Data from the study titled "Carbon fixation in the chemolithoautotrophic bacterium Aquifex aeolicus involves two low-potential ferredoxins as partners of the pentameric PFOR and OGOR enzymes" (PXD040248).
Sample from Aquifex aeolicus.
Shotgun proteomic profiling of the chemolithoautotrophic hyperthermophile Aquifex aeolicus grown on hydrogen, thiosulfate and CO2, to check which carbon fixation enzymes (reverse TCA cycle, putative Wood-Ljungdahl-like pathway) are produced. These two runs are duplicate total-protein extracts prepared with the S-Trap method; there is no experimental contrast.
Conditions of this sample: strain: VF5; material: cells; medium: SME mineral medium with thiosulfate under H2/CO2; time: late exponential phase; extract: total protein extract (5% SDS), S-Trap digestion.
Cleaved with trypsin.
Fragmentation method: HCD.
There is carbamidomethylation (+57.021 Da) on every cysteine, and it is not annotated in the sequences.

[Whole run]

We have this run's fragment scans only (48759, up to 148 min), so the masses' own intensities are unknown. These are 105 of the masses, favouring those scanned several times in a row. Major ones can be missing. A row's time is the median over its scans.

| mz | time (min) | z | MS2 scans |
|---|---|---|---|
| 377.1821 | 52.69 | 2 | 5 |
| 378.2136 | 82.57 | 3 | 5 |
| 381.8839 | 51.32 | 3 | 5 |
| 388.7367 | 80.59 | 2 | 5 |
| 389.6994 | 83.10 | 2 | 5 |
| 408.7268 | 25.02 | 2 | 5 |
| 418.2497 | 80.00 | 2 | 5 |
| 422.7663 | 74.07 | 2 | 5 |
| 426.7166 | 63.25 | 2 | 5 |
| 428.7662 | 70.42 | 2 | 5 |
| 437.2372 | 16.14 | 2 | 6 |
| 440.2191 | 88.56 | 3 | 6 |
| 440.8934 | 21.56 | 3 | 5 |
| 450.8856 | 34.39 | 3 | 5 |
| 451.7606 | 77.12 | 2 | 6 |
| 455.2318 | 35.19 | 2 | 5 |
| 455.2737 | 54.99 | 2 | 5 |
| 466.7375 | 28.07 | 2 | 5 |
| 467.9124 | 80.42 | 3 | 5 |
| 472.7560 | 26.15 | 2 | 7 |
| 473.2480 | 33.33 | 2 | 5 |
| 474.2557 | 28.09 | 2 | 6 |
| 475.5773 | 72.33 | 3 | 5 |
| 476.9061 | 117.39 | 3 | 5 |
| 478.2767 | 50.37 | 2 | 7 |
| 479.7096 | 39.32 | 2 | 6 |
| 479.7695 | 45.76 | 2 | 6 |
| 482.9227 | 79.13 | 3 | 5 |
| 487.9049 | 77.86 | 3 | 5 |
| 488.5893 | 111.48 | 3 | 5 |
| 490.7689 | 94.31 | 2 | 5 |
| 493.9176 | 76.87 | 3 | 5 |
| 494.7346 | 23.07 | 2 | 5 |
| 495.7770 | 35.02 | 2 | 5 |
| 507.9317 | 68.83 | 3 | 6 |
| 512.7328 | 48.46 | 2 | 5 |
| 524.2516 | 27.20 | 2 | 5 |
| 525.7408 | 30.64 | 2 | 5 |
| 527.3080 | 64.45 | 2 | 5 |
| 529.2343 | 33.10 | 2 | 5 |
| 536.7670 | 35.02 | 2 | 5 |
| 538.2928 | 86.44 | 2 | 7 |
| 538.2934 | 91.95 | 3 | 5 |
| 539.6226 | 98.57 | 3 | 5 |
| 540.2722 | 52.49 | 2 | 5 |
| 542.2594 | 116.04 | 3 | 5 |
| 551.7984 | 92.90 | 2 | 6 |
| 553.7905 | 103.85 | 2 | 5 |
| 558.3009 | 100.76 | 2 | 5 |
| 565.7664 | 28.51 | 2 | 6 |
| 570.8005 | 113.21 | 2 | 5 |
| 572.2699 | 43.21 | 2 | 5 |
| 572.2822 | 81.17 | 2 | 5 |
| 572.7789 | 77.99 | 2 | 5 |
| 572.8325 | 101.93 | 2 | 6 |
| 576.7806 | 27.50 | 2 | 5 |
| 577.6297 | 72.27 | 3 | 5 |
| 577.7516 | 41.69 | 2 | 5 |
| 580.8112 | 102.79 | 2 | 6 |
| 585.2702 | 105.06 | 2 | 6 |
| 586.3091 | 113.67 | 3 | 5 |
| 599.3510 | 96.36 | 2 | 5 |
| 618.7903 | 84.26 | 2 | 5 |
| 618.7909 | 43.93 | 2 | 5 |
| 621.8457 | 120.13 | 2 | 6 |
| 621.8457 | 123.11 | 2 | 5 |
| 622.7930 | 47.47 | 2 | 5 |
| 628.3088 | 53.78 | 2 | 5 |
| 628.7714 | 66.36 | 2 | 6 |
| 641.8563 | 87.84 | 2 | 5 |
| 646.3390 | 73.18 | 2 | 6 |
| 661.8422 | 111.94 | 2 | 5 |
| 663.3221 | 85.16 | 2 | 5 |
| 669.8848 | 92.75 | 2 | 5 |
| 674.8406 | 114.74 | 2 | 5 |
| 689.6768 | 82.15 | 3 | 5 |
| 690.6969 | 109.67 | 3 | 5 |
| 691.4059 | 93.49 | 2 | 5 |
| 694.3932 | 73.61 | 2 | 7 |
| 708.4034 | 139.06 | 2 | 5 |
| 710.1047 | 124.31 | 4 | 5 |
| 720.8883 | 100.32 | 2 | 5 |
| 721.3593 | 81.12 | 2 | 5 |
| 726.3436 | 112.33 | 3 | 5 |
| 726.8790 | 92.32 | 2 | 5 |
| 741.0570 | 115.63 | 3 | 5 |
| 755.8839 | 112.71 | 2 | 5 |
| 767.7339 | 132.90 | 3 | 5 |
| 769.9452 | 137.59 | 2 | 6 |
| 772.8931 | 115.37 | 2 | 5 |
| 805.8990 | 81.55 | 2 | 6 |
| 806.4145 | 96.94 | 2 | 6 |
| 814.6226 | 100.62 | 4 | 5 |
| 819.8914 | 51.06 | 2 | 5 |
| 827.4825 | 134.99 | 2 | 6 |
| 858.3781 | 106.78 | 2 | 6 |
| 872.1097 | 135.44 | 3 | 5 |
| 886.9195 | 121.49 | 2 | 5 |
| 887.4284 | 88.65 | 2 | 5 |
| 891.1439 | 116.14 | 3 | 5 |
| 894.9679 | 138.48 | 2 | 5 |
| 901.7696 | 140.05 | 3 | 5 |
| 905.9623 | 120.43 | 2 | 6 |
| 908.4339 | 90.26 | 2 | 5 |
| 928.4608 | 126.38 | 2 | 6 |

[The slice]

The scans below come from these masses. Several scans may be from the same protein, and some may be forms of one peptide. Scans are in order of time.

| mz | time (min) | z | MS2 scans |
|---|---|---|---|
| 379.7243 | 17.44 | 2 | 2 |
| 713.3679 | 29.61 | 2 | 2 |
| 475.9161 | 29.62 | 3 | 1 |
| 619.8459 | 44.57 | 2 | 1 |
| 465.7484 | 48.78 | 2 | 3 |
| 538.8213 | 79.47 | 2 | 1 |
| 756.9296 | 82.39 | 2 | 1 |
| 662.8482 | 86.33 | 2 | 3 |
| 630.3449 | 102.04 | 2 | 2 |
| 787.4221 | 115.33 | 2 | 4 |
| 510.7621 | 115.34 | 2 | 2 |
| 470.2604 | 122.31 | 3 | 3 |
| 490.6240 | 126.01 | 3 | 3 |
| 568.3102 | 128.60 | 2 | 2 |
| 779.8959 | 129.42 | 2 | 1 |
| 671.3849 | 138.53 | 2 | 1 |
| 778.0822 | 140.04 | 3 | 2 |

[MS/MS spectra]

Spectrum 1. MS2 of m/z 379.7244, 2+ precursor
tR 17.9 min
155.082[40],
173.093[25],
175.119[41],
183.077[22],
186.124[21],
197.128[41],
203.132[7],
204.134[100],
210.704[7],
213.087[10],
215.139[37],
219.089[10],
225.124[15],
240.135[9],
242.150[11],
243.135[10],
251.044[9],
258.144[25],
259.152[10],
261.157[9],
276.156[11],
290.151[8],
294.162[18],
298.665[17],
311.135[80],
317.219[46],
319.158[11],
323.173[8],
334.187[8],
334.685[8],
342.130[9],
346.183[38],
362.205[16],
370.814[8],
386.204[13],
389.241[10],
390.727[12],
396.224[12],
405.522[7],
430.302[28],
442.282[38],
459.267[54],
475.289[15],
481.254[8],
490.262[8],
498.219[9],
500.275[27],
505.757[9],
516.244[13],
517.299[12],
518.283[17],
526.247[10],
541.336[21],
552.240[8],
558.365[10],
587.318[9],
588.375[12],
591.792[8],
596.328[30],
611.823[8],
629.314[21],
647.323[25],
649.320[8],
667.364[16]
Suggested sequence: EAQIIGK
How sure: 85%
Protein: Hydrogenase expression/formation protein (hypE, O67132)
Peaks accounted for: {"204.134": "y2", "317.219": "y3", "430.302": "y4", "558.365": "y5", "186.124": "y2-H2O", "541.336": "y5-NH3", "183.077": "b2-H2O", "311.135": "b3-H2O", "173.093": "a2"}

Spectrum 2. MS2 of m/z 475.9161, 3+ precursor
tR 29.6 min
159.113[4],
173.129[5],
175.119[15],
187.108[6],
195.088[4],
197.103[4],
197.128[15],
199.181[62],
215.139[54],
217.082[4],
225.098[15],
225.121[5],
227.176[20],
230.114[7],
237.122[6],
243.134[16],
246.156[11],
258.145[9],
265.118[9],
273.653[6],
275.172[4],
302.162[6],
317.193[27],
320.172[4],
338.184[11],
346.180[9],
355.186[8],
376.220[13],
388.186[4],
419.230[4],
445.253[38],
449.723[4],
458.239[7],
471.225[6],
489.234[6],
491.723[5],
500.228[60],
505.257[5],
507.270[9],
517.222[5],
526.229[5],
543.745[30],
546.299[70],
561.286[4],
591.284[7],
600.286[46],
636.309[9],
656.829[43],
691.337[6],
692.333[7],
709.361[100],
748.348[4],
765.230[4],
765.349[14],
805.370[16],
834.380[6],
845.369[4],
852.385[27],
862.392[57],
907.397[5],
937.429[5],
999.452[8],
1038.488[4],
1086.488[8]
Suggested sequence: ILLSHGGGGEETQK
How sure: 99%
Protein: Hydrogenase expression/formation protein (hypE, O67132)
Peaks accounted for: {"275.172": "y2", "376.220": "y3", "748.348": "y7", "805.370": "y8", "862.392": "y9", "999.452": "y10", "500.228": "y10^2+", "1086.488": "y11", "543.745": "y11^2+", "600.286": "y12^2+", "656.829": "y13^2+", "227.176": "b2", "258.145": "y2-NH3", "845.369": "y9-NH3", "591.284": "y12-H2O^2+", "199.181": "a2", "195.088": "int(HG)", "197.103": "int(SH-CO)", "225.098": "int(SH)", "230.114": "int(TQ)", "320.172": "int(LSH-H2O)", "338.184": "int(LSH)"}

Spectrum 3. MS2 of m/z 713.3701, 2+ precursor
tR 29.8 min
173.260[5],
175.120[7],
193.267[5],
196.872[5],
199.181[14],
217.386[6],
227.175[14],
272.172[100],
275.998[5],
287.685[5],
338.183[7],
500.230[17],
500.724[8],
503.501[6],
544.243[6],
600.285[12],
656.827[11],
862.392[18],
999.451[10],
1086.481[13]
The same neutral mass as scan 2, at another charge and at about the same time. Recurring here: scan 2's b2, y9, y10, y10^2+, y11, y12^2+ and y13^2+.
Suggested sequence: ILLSHGGGGEETQK
How sure: 90%
Protein: Hydrogenase expression/formation protein (hypE, O67132)
Peaks accounted for: {"862.392": "y9", "999.451": "y10", "500.230": "y10^2+", "1086.481": "y11", "600.285": "y12^2+", "656.827": "y13^2+", "227.175": "b2", "199.181": "a2", "338.183": "int(LSH)"}

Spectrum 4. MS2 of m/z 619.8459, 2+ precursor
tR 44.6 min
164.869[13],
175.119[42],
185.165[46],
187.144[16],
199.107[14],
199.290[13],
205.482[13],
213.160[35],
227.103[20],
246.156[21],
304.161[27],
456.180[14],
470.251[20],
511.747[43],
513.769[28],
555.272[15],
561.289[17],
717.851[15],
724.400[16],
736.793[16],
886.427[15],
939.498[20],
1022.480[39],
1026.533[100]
Suggested sequence: VLSSGAEVHAIR
How sure: 90%
Protein: Hydrogenase expression/formation protein (hypE, O67132)
Peaks accounted for: {"175.119": "y1", "724.400": "y6", "939.498": "y9", "470.251": "y9^2+", "1026.533": "y10", "513.769": "y10^2+", "213.160": "b2", "185.165": "a2"}

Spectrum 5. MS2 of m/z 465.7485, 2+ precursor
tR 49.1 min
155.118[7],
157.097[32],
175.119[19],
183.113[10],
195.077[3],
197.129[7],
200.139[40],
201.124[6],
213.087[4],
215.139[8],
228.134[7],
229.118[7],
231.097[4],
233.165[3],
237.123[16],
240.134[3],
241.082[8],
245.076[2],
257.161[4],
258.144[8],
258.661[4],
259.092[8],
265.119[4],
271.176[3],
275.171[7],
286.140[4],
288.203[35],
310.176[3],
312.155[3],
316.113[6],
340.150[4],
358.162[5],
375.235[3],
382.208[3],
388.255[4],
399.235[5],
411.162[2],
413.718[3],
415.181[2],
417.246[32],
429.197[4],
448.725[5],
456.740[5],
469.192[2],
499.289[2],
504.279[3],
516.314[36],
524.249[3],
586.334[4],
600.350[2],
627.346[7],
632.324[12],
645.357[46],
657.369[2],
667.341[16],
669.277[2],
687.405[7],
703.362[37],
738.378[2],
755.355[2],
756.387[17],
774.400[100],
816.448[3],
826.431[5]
Suggested sequence: GVEEVEIR
How sure: 99%
Protein: ATP-dependent Clp protease (clpC, O67325)
Peaks accounted for: {"175.119": "y1", "288.203": "y2", "417.246": "y3", "516.314": "y4", "258.661": "y4^2+", "645.357": "y5", "774.400": "y6", "157.097": "b2", "286.140": "b3", "415.181": "b4", "271.176": "y2-NH3", "399.235": "y3-H2O", "499.289": "y4-NH3", "627.346": "y5-H2O", "258.144": "a3", "456.740": "precursor-H2O^2+", "201.124": "int(VE-CO)", "229.118": "int(VE)", "231.097": "int(EE-CO)", "241.082": "int(EE-H2O)", "259.092": "int(EE)", "340.150": "int(VEE-H2O)", "358.162": "int(VEE)"}
Another precursor seems to contribute: NLADEIQK, charge 2, m/z 465.75; its peaks: b2 228.134, y2 275.171, y3 388.255, y5 632.324, y6 703.362, y7 816.448

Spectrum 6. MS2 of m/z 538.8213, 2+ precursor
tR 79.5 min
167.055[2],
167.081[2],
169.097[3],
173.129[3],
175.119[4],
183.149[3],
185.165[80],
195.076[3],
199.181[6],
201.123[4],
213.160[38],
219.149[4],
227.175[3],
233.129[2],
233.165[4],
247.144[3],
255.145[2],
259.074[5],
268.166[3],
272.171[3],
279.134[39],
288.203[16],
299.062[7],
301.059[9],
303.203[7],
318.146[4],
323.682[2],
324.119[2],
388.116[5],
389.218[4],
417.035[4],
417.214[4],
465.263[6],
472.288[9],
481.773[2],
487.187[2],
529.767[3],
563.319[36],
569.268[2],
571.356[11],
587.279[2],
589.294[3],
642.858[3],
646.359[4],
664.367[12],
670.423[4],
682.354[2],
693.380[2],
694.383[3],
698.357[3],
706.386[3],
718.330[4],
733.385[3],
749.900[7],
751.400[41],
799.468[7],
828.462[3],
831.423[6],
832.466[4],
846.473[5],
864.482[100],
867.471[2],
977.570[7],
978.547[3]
Suggested sequence: VILSTPYGVK
How sure: 99%
Protein: Hydrogenase expression/formation protein (hypE, O67132)
Peaks accounted for: {"303.203": "y3", "563.319": "y5", "664.367": "y6", "751.400": "y7", "864.482": "y8", "977.570": "y9", "213.160": "b2", "646.359": "y6-H2O", "323.682": "y6-H2O^2+", "733.385": "y7-H2O", "846.473": "y8-H2O", "185.165": "a2", "173.129": "int(LS-CO)", "199.181": "int(IL-CO)", "201.123": "int(LS)", "227.175": "int(IL)", "318.146": "int(PYG)", "417.214": "int(PYGV)"}

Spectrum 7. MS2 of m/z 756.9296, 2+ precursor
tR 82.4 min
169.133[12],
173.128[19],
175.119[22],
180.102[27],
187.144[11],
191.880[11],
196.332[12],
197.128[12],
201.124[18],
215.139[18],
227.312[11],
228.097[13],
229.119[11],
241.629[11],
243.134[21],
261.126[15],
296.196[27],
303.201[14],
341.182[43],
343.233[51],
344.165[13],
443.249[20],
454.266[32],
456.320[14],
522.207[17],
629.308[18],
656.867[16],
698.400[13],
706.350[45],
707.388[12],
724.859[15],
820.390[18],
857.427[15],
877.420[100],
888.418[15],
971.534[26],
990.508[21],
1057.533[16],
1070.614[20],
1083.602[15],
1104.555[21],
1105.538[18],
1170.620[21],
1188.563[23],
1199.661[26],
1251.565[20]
Suggested sequence: VTIEVEEEKIPVK
How sure: 99%
Protein: Hydrogenase expression/formation protein (hypE, O67132)
Peaks accounted for: {"343.233": "y3", "456.320": "y4", "971.534": "y8", "1070.614": "y9", "1199.661": "y10", "656.867": "y11^2+", "707.388": "y12^2+", "201.124": "b2", "443.249": "b4", "1057.533": "b9", "1170.620": "b10", "698.400": "y12-H2O^2+", "296.196": "b3-H2O", "173.128": "a2"}
Another precursor seems to contribute: IM(ox)M(ox)NIGNPESAFR, charge 2, m/z 756.35; its peaks: y1 175.119, b2 261.126, b4 522.207, y6 706.350, y7 820.390, y8 877.420

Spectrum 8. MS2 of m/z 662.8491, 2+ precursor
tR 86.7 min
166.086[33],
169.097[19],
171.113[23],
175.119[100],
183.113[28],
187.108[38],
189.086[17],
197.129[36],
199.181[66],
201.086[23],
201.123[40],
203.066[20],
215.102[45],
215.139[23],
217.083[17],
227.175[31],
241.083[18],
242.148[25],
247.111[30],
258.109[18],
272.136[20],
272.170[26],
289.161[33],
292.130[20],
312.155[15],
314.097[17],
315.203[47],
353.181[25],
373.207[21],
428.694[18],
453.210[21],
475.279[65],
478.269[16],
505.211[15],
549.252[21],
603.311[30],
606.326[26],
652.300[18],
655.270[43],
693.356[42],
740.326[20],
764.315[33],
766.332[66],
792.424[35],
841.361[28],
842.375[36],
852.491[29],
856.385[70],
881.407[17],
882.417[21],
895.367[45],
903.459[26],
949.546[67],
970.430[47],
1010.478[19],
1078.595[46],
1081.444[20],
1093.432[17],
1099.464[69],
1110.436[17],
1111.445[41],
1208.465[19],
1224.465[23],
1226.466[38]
Suggested sequence: VM(ox)EPPAGELLPR
How sure: 90%
Protein: Hydrogenase expression/formation protein (hypE, O67132)
Peaks accounted for: {"175.119": "y1", "272.170": "y2", "852.491": "y8", "949.546": "y9", "475.279": "y9^2+", "1078.595": "y10", "247.111": "b2", "183.113": "b2-CH4SO", "312.155": "b3-CH4SO"}
Another precursor seems to contribute: LGAYQVSPFSQK, charge 2, m/z 662.85; its peaks: b2 171.113, b3 242.148, y5 606.326, y6 693.356, y7 792.424

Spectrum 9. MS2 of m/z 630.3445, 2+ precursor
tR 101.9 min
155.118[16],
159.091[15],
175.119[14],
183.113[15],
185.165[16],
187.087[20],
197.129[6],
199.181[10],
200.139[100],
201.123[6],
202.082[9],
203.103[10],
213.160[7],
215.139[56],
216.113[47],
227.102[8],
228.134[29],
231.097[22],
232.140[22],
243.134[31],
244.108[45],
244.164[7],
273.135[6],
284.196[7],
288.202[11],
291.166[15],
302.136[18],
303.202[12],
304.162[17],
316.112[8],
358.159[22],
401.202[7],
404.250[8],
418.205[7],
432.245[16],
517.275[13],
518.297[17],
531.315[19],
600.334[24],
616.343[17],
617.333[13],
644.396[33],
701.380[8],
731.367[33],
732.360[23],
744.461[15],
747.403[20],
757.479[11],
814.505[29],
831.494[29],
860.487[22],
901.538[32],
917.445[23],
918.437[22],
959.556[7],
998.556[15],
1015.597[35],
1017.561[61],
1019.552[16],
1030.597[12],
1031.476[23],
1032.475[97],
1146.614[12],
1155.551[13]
Suggested sequence: LEDASLLNLSGK
How sure: 98%
Protein: Hydrogenase expression/formation protein (hypE, O67132)
Peaks accounted for: {"291.166": "y3", "404.250": "y4", "518.297": "y5", "744.461": "y7", "831.494": "y8", "1017.561": "y10", "243.134": "b2", "358.159": "b3", "215.139": "a2"}
Another precursor seems to contribute: TEAVIFPIGGEK, charge 2, m/z 630.84; its peaks: b2 231.097, b3 302.136, b4 401.202, y6 600.334, y7 747.403, y8 860.487, y9 959.556, y10 1030.597

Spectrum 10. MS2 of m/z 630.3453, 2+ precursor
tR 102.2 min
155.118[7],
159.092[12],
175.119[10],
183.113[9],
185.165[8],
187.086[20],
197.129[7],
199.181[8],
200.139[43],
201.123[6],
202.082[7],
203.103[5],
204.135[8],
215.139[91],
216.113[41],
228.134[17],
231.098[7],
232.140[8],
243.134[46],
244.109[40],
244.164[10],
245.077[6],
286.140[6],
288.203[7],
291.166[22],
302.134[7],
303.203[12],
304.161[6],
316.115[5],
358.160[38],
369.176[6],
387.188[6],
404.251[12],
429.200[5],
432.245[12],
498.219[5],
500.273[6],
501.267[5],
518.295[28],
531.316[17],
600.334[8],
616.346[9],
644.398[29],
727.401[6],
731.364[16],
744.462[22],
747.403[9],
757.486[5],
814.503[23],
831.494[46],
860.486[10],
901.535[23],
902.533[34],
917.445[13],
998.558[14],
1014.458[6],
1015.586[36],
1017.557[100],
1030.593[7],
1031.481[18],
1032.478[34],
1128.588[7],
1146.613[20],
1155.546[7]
Same precursor as scan 9 and at about the same time. Recurring here: scan 9's b2, b3, y3, y4, y5, y7, y8 and y10.
Suggested sequence: LEDASLLNLSGK
How sure: 99%
Protein: Hydrogenase expression/formation protein (hypE, O67132)
Peaks accounted for: {"204.135": "y2", "291.166": "y3", "404.251": "y4", "518.295": "y5", "744.462": "y7", "831.494": "y8", "902.533": "y9", "1017.557": "y10", "1146.613": "y11", "243.134": "b2", "358.160": "b3", "429.200": "b4", "501.267": "y5-NH3", "1128.588": "y11-H2O", "498.219": "b5-H2O", "215.139": "a2", "183.113": "int(SL-H2O)", "200.139": "int(LN-CO)", "201.123": "int(SL)", "228.134": "int(LN)", "245.077": "int(ED)", "316.115": "int(EDA)", "387.188": "int(DASL)"}

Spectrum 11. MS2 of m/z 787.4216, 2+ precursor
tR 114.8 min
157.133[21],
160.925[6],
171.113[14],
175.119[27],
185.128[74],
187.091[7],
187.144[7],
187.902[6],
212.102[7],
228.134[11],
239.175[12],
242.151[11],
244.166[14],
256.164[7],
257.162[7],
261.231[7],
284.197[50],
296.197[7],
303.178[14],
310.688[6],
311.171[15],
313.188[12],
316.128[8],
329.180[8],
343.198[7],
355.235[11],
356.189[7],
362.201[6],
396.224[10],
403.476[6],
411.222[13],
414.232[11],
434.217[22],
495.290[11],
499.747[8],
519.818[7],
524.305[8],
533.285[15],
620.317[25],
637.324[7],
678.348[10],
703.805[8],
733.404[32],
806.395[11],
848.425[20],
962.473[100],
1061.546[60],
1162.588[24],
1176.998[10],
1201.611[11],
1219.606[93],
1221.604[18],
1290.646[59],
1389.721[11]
Suggested sequence: LAVAGTVNDLSVMGAR
How sure: 99%
Protein: Hydrogenase expression/formation protein (hypE, O67132)
Peaks accounted for: {"175.119": "y1", "303.178": "y3", "434.217": "y4", "533.285": "y5", "620.317": "y6", "733.404": "y7", "848.425": "y8", "962.473": "y9", "1061.546": "y10", "1162.588": "y11", "1219.606": "y12", "1290.646": "y13", "1389.721": "y14", "185.128": "b2", "284.197": "b3", "355.235": "b4", "1201.611": "y12-H2O", "637.324": "y13-NH3^2+", "495.290": "b6-H2O", "157.133": "a2", "171.113": "int(AV)", "228.134": "int(VAG)", "242.151": "int(AVA)", "329.180": "int(VAGT)"}

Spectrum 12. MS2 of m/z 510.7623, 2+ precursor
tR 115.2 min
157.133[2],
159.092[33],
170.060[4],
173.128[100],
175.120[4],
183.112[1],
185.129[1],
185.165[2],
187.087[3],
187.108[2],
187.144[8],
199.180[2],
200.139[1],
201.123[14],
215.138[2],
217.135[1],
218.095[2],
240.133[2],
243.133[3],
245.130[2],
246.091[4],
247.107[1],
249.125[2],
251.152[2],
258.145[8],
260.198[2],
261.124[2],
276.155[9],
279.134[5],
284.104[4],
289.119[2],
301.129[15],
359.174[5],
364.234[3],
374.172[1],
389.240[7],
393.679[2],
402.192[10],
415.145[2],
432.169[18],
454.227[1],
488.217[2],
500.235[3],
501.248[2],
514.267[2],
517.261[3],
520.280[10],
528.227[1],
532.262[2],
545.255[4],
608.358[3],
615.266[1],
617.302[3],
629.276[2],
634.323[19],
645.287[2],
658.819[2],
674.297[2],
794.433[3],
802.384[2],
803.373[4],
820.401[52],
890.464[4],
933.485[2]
Suggested sequence: SLWNMIEK
How sure: 99%
Protein: Hydrogenase expression/formation protein (hypE, O67132)
Peaks accounted for: {"276.155": "y2", "389.240": "y3", "520.280": "y4", "634.323": "y5", "820.401": "y6", "933.485": "y7", "201.123": "b2", "501.248": "b4", "258.145": "y2-H2O", "617.302": "y5-NH3", "802.384": "y6-H2O", "803.373": "y6-NH3", "402.192": "y6-NH3^2+", "183.112": "b2-H2O", "173.128": "a2", "215.138": "int(IE-CO)", "217.135": "int(MI-CO)", "218.095": "int(NM-CO)", "243.133": "int(IE)", "245.130": "int(MI)", "246.091": "int(NM)", "301.129": "int(WN)", "359.174": "int(NMI)", "374.172": "int(MIE)", "432.169": "int(WNM)", "488.217": "int(NMIE)", "545.255": "int(LWNM)", "159.092": "imm(W)"}

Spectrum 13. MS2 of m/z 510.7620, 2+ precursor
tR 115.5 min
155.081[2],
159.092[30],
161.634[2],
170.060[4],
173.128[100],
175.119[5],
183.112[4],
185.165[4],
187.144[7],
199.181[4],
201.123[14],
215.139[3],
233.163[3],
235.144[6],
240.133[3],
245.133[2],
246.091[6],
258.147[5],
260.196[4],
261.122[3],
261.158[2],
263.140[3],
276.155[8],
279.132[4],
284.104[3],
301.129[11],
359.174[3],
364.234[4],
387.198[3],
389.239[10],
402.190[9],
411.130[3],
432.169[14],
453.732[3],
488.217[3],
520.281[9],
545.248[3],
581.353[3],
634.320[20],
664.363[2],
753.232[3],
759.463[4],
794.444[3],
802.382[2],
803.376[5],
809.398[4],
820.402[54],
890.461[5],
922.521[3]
Same precursor as scan 12 and at about the same time. The peaks in common include scan 12's b2, y2, y3, y4, y5 and y6.
Suggested sequence: SLWNMIEK
How sure: 99%
Protein: Hydrogenase expression/formation protein (hypE, O67132)
Peaks accounted for: {"276.155": "y2", "389.239": "y3", "520.281": "y4", "634.320": "y5", "820.402": "y6", "201.123": "b2", "387.198": "b3", "258.147": "y2-H2O", "803.376": "y6-NH3", "402.190": "y6-NH3^2+", "183.112": "b2-H2O", "173.128": "a2", "245.133": "int(MI)", "246.091": "int(NM)", "301.129": "int(WN)", "359.174": "int(NMI)", "432.169": "int(WNM)", "488.217": "int(NMIE)", "159.092": "imm(W)"}

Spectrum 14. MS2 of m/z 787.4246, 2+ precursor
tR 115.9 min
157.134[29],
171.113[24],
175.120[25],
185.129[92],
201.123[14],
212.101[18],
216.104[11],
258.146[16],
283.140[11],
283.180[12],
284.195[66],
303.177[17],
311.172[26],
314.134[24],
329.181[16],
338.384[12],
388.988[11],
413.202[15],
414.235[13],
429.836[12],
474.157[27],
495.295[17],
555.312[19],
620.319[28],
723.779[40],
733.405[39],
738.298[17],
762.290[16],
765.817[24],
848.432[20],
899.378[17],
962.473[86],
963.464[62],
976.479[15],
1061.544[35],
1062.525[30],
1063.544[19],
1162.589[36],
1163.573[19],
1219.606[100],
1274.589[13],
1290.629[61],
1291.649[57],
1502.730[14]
The same precursor as scan 11. The peaks in common include that scan's y6, y7, y8, y9, y10, y11, y12 and y13.
Suggested sequence: LAVAGTVNDLSVMGAR
How sure: 99%
Protein: Hydrogenase expression/formation protein (hypE, O67132)
Peaks accounted for: {"175.120": "y1", "303.177": "y3", "620.319": "y6", "733.405": "y7", "848.432": "y8", "962.473": "y9", "1061.544": "y10", "1162.589": "y11", "1219.606": "y12", "1290.629": "y13", "185.129": "b2", "284.195": "b3", "495.295": "b6-H2O", "157.134": "a2", "171.113": "int(AV)", "201.123": "int(TV)", "258.146": "int(GTV)", "329.181": "int(VAGT)"}

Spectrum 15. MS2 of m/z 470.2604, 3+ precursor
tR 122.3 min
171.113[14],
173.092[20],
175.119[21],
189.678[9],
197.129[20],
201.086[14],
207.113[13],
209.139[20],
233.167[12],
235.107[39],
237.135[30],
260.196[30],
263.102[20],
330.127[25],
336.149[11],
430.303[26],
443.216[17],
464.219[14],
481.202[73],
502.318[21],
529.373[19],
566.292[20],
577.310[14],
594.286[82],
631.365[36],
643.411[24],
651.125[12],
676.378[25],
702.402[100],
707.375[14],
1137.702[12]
Suggested sequence: HVEDLLAEELIK
How sure: 99%
Protein: ATP-dependent Clp protease (clpC, O67325)
Peaks accounted for: {"260.196": "y2", "502.318": "y4", "631.365": "y5", "702.402": "y6", "237.135": "b2", "481.202": "b4", "594.286": "b5", "707.375": "b6", "566.292": "b10-H2O^2+", "209.139": "a2", "173.092": "int(AE-CO)", "201.086": "int(AE)", "330.127": "int(AEE)", "443.216": "int(LAEE)"}

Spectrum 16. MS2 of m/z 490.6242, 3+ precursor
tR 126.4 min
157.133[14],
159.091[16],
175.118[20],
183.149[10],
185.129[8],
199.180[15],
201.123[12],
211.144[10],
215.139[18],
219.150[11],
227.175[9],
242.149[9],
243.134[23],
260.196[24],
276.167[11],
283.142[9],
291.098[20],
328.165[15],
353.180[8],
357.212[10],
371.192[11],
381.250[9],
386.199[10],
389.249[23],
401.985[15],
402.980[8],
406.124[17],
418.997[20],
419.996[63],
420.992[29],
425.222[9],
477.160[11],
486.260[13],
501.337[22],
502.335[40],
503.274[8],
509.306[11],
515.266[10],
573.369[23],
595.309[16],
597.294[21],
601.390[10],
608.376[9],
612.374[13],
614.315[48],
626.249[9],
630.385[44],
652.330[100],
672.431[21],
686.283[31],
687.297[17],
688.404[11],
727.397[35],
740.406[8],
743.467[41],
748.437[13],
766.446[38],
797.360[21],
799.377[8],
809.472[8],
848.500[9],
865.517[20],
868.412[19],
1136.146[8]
Suggested sequence: KDIEQILELQLK
How sure: 99%
Protein: ATP-dependent Clp protease (clpC, O67325)
Peaks accounted for: {"260.196": "y2", "501.337": "y4", "630.385": "y5", "743.467": "y6", "357.212": "b3", "486.260": "b4", "614.315": "b5", "727.397": "b6", "612.374": "y5-H2O", "597.294": "b5-NH3", "353.180": "int(IEQ-H2O)", "371.192": "int(IEQ)"}

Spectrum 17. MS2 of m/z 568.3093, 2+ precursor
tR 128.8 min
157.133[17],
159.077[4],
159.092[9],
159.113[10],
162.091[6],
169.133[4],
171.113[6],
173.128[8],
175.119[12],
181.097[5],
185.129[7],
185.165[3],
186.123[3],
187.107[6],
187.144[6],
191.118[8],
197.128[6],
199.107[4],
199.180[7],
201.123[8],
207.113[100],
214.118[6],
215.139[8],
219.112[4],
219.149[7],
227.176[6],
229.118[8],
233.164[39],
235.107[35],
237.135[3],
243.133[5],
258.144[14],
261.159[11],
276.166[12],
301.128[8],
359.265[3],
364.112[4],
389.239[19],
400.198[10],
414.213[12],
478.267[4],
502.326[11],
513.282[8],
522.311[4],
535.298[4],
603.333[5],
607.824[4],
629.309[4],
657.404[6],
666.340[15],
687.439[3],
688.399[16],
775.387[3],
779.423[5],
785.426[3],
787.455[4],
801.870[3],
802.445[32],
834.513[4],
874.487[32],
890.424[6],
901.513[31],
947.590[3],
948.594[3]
Suggested sequence: SFVNWIIEK
How sure: 99%
Protein: ATP-dependent Clp protease (clpC, O67325)
Peaks accounted for: {"389.239": "y3", "502.326": "y4", "688.399": "y5", "802.445": "y6", "901.513": "y7", "235.107": "b2", "258.144": "y2-H2O", "207.113": "a2", "186.123": "int(VN-CO)", "199.180": "int(II-CO)", "214.118": "int(VN)", "215.139": "int(IE-CO)", "227.176": "int(II)", "243.133": "int(IE)", "301.128": "int(NW)", "400.198": "int(VNW)", "414.213": "int(NWI)", "513.282": "int(VNWI)", "159.092": "imm(W)"}

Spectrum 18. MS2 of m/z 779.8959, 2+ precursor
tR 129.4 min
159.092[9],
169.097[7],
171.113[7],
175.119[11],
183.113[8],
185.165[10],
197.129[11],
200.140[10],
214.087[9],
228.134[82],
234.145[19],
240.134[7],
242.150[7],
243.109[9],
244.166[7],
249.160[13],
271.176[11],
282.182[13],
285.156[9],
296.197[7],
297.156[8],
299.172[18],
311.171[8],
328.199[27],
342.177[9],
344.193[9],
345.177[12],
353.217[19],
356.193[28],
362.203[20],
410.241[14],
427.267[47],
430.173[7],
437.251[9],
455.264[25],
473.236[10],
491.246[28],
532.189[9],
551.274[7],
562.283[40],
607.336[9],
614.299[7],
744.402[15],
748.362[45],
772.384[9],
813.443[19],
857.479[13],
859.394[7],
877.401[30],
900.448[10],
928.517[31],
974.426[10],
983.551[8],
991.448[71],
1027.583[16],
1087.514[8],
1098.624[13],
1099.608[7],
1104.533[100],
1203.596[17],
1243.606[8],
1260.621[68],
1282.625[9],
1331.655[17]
Suggested sequence: GGLAGVLNEWAEQSK
How sure: 99%
Protein: Hydrogenase expression/formation protein (hypE, O67132)
Peaks accounted for: {"234.145": "y2", "362.203": "y3", "491.246": "y4", "562.283": "y5", "748.362": "y6", "877.401": "y7", "991.448": "y8", "1104.533": "y9", "1203.596": "y10", "1260.621": "y11", "1331.655": "y12", "228.134": "b3", "299.172": "b4", "356.193": "b5", "455.264": "b6", "344.193": "y3-H2O", "345.177": "y3-NH3", "473.236": "y4-H2O", "859.394": "y7-H2O", "974.426": "y8-NH3", "1087.514": "y9-NH3", "1243.606": "y11-NH3", "437.251": "b6-H2O", "200.140": "a3", "271.176": "a4", "328.199": "a5", "427.267": "a6", "171.113": "int(GL)", "242.150": "int(GLA)", "430.173": "int(NEW)", "159.092": "imm(W)"}

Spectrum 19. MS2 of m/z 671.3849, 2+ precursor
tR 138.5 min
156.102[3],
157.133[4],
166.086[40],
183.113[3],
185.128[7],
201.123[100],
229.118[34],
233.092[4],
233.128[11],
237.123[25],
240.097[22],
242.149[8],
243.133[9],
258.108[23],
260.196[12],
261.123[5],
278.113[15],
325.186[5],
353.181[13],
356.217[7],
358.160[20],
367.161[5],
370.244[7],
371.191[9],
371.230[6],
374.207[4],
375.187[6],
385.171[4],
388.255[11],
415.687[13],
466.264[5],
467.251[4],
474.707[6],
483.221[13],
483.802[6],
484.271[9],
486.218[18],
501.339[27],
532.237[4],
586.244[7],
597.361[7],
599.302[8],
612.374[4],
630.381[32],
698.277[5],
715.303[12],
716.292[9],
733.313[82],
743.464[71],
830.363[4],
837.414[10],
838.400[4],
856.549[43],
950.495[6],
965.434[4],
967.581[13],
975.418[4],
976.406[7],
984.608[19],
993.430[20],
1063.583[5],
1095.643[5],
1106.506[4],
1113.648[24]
Compared with scan 16, this peptide measures about 128.10 Da lighter. Shared peaks include scan 16's y2, y4, y5 and y6. Moved by the same mass: scan 16's b3 to 229.118 (b2 here), b4 to 358.160 (b3 here), b5 to 486.218 (b4 here), b6 to 599.302 (b5 here).
Suggested sequence: DIEQILELQLK
How sure: 99%
Protein: ATP-dependent Clp protease (clpC, O67325)
Peaks accounted for: {"260.196": "y2", "388.255": "y3", "501.339": "y4", "630.381": "y5", "743.464": "y6", "856.549": "y7", "984.608": "y8", "1113.648": "y9", "229.118": "b2", "358.160": "b3", "486.218": "b4", "599.302": "b5", "370.244": "y3-H2O", "371.230": "y3-NH3", "612.374": "y5-H2O", "967.581": "y8-NH3", "483.802": "y8-H2O^2+", "1095.643": "y9-H2O", "201.123": "a2", "240.097": "int(EQ-H2O)", "242.149": "int(QI)", "243.133": "int(IE)", "258.108": "int(EQ)", "353.181": "int(IEQ-H2O)", "356.217": "int(ILE)", "371.191": "int(IEQ)"}

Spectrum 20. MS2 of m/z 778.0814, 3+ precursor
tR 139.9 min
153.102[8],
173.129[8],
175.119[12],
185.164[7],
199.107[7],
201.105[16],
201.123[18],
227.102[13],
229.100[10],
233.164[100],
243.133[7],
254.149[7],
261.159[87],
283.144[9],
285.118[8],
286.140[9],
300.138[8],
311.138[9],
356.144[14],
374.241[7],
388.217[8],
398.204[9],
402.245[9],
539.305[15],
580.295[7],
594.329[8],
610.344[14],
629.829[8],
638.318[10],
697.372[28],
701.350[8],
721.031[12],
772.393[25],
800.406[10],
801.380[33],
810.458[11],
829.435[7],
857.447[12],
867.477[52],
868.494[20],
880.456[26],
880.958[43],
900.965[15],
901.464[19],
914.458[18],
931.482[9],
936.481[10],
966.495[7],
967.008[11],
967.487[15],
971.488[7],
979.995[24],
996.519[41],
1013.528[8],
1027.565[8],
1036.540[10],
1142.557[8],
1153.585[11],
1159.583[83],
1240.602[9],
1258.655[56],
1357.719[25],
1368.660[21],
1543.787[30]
Suggested sequence: LFISASGIGEVVYEGLSAHNLR
How sure: 99%
Protein: Hydrogenase expression/formation protein (hypE, O67132)
Peaks accounted for: {"175.119": "y1", "402.245": "y3", "539.305": "y4", "610.344": "y5", "697.372": "y6", "810.458": "y7", "867.477": "y8", "996.519": "y9", "1159.583": "y10", "580.295": "y10^2+", "1258.655": "y11", "629.829": "y11^2+", "1357.719": "y12", "1543.787": "y14", "772.393": "y14^2+", "857.447": "y16^2+", "900.965": "y17^2+", "936.481": "y18^2+", "979.995": "y19^2+", "1036.540": "y20^2+", "261.159": "b2", "374.241": "b3", "1142.557": "y10-NH3", "971.488": "y19-NH3^2+", "233.164": "a2", "173.129": "int(IS-CO)", "201.123": "int(IS)", "286.140": "int(GEV)", "901.464": "y17^2+ 13C"}
Another precursor seems to contribute: FYLAVCNVPEEVLYTNEFK, charge 3, m/z 779.05; its peaks: b2 311.138, b5 594.329, y6 801.380, y7 914.458, y8 1013.528, y11 1368.660

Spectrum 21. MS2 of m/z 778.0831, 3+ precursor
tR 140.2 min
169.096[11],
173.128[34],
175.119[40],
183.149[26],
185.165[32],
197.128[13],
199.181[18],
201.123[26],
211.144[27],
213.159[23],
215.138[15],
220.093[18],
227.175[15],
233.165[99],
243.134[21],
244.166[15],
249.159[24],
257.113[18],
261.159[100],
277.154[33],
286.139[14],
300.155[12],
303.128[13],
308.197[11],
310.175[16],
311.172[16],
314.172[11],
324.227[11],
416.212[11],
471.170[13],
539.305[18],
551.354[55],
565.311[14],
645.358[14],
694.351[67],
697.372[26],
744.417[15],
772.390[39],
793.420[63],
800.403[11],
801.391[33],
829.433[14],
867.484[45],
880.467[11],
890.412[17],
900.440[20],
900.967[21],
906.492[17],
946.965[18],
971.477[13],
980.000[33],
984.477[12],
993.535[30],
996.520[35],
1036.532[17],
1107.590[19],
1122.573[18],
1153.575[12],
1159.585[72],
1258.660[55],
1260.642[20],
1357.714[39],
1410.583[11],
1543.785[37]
Same precursor as scan 20 and at about the same time. Shared peaks include scan 20's y10, y11, y12, y14, y14^2+, y17^2+, y19^2+ and y20^2+.
Suggested sequence: LFISASGIGEVVYEGLSAHNLR
How sure: 99%
Protein: Hydrogenase expression/formation protein (hypE, O67132)
Peaks accounted for: {"175.119": "y1", "539.305": "y4", "697.372": "y6", "867.484": "y8", "996.520": "y9", "1159.585": "y10", "1258.660": "y11", "1357.714": "y12", "1543.785": "y14", "772.390": "y14^2+", "900.967": "y17^2+", "980.000": "y19^2+", "1036.532": "y20^2+", "261.159": "b2", "971.477": "y19-NH3^2+", "233.165": "a2", "173.128": "int(IS-CO)", "201.123": "int(IS)", "286.139": "int(GEV)", "300.155": "int(IGE)", "303.128": "int(SASG)"}

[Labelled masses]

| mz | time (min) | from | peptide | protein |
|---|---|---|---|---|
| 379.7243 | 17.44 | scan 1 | EAQIIGK | hypE |
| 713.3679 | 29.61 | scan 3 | ILLSHGGGGEETQK | hypE |
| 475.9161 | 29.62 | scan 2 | ILLSHGGGGEETQK | hypE |
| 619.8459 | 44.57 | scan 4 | VLSSGAEVHAIR | hypE |
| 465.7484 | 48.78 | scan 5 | GVEEVEIR | clpC |
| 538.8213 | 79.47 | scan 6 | VILSTPYGVK | hypE |
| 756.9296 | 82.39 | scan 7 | VTIEVEEEKIPVK | hypE |
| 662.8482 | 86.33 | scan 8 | VM(ox)EPPAGELLPR | hypE |
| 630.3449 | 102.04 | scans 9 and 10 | LEDASLLNLSGK | hypE |
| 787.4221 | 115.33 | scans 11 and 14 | LAVAGTVNDLSVMGAR | hypE |
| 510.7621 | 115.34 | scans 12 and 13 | SLWNMIEK | hypE |
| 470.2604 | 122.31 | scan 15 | HVEDLLAEELIK | clpC |
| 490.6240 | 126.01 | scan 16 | KDIEQILELQLK | clpC |
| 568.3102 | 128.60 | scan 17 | SFVNWIIEK | clpC |
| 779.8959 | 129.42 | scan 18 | GGLAGVLNEWAEQSK | hypE |
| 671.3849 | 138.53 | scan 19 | DIEQILELQLK | clpC |
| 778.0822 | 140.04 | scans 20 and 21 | LFISASGIGEVVYEGLSAHNLR | hypE |

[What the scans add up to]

- Scans 1, 2, 3, 4, 6, 7, 8, 9, 10, 11, 12, 13, 14, 18, 20 and 21: 11 peptides of Hydrogenase expression/formation protein (hypE, O67132). These scans cover residues 4-17, 35-46, 69-84, 137-158, 195-214, 219-246, 293-299, 308-317 and 319-330 of its 332 residues.
- Scans 5, 15, 16, 17 and 19: 5 peptides of ATP-dependent Clp protease (clpC, O67325). These scans cover residues 709-720, 738-746, 764-775 and 780-787 of its 810 residues.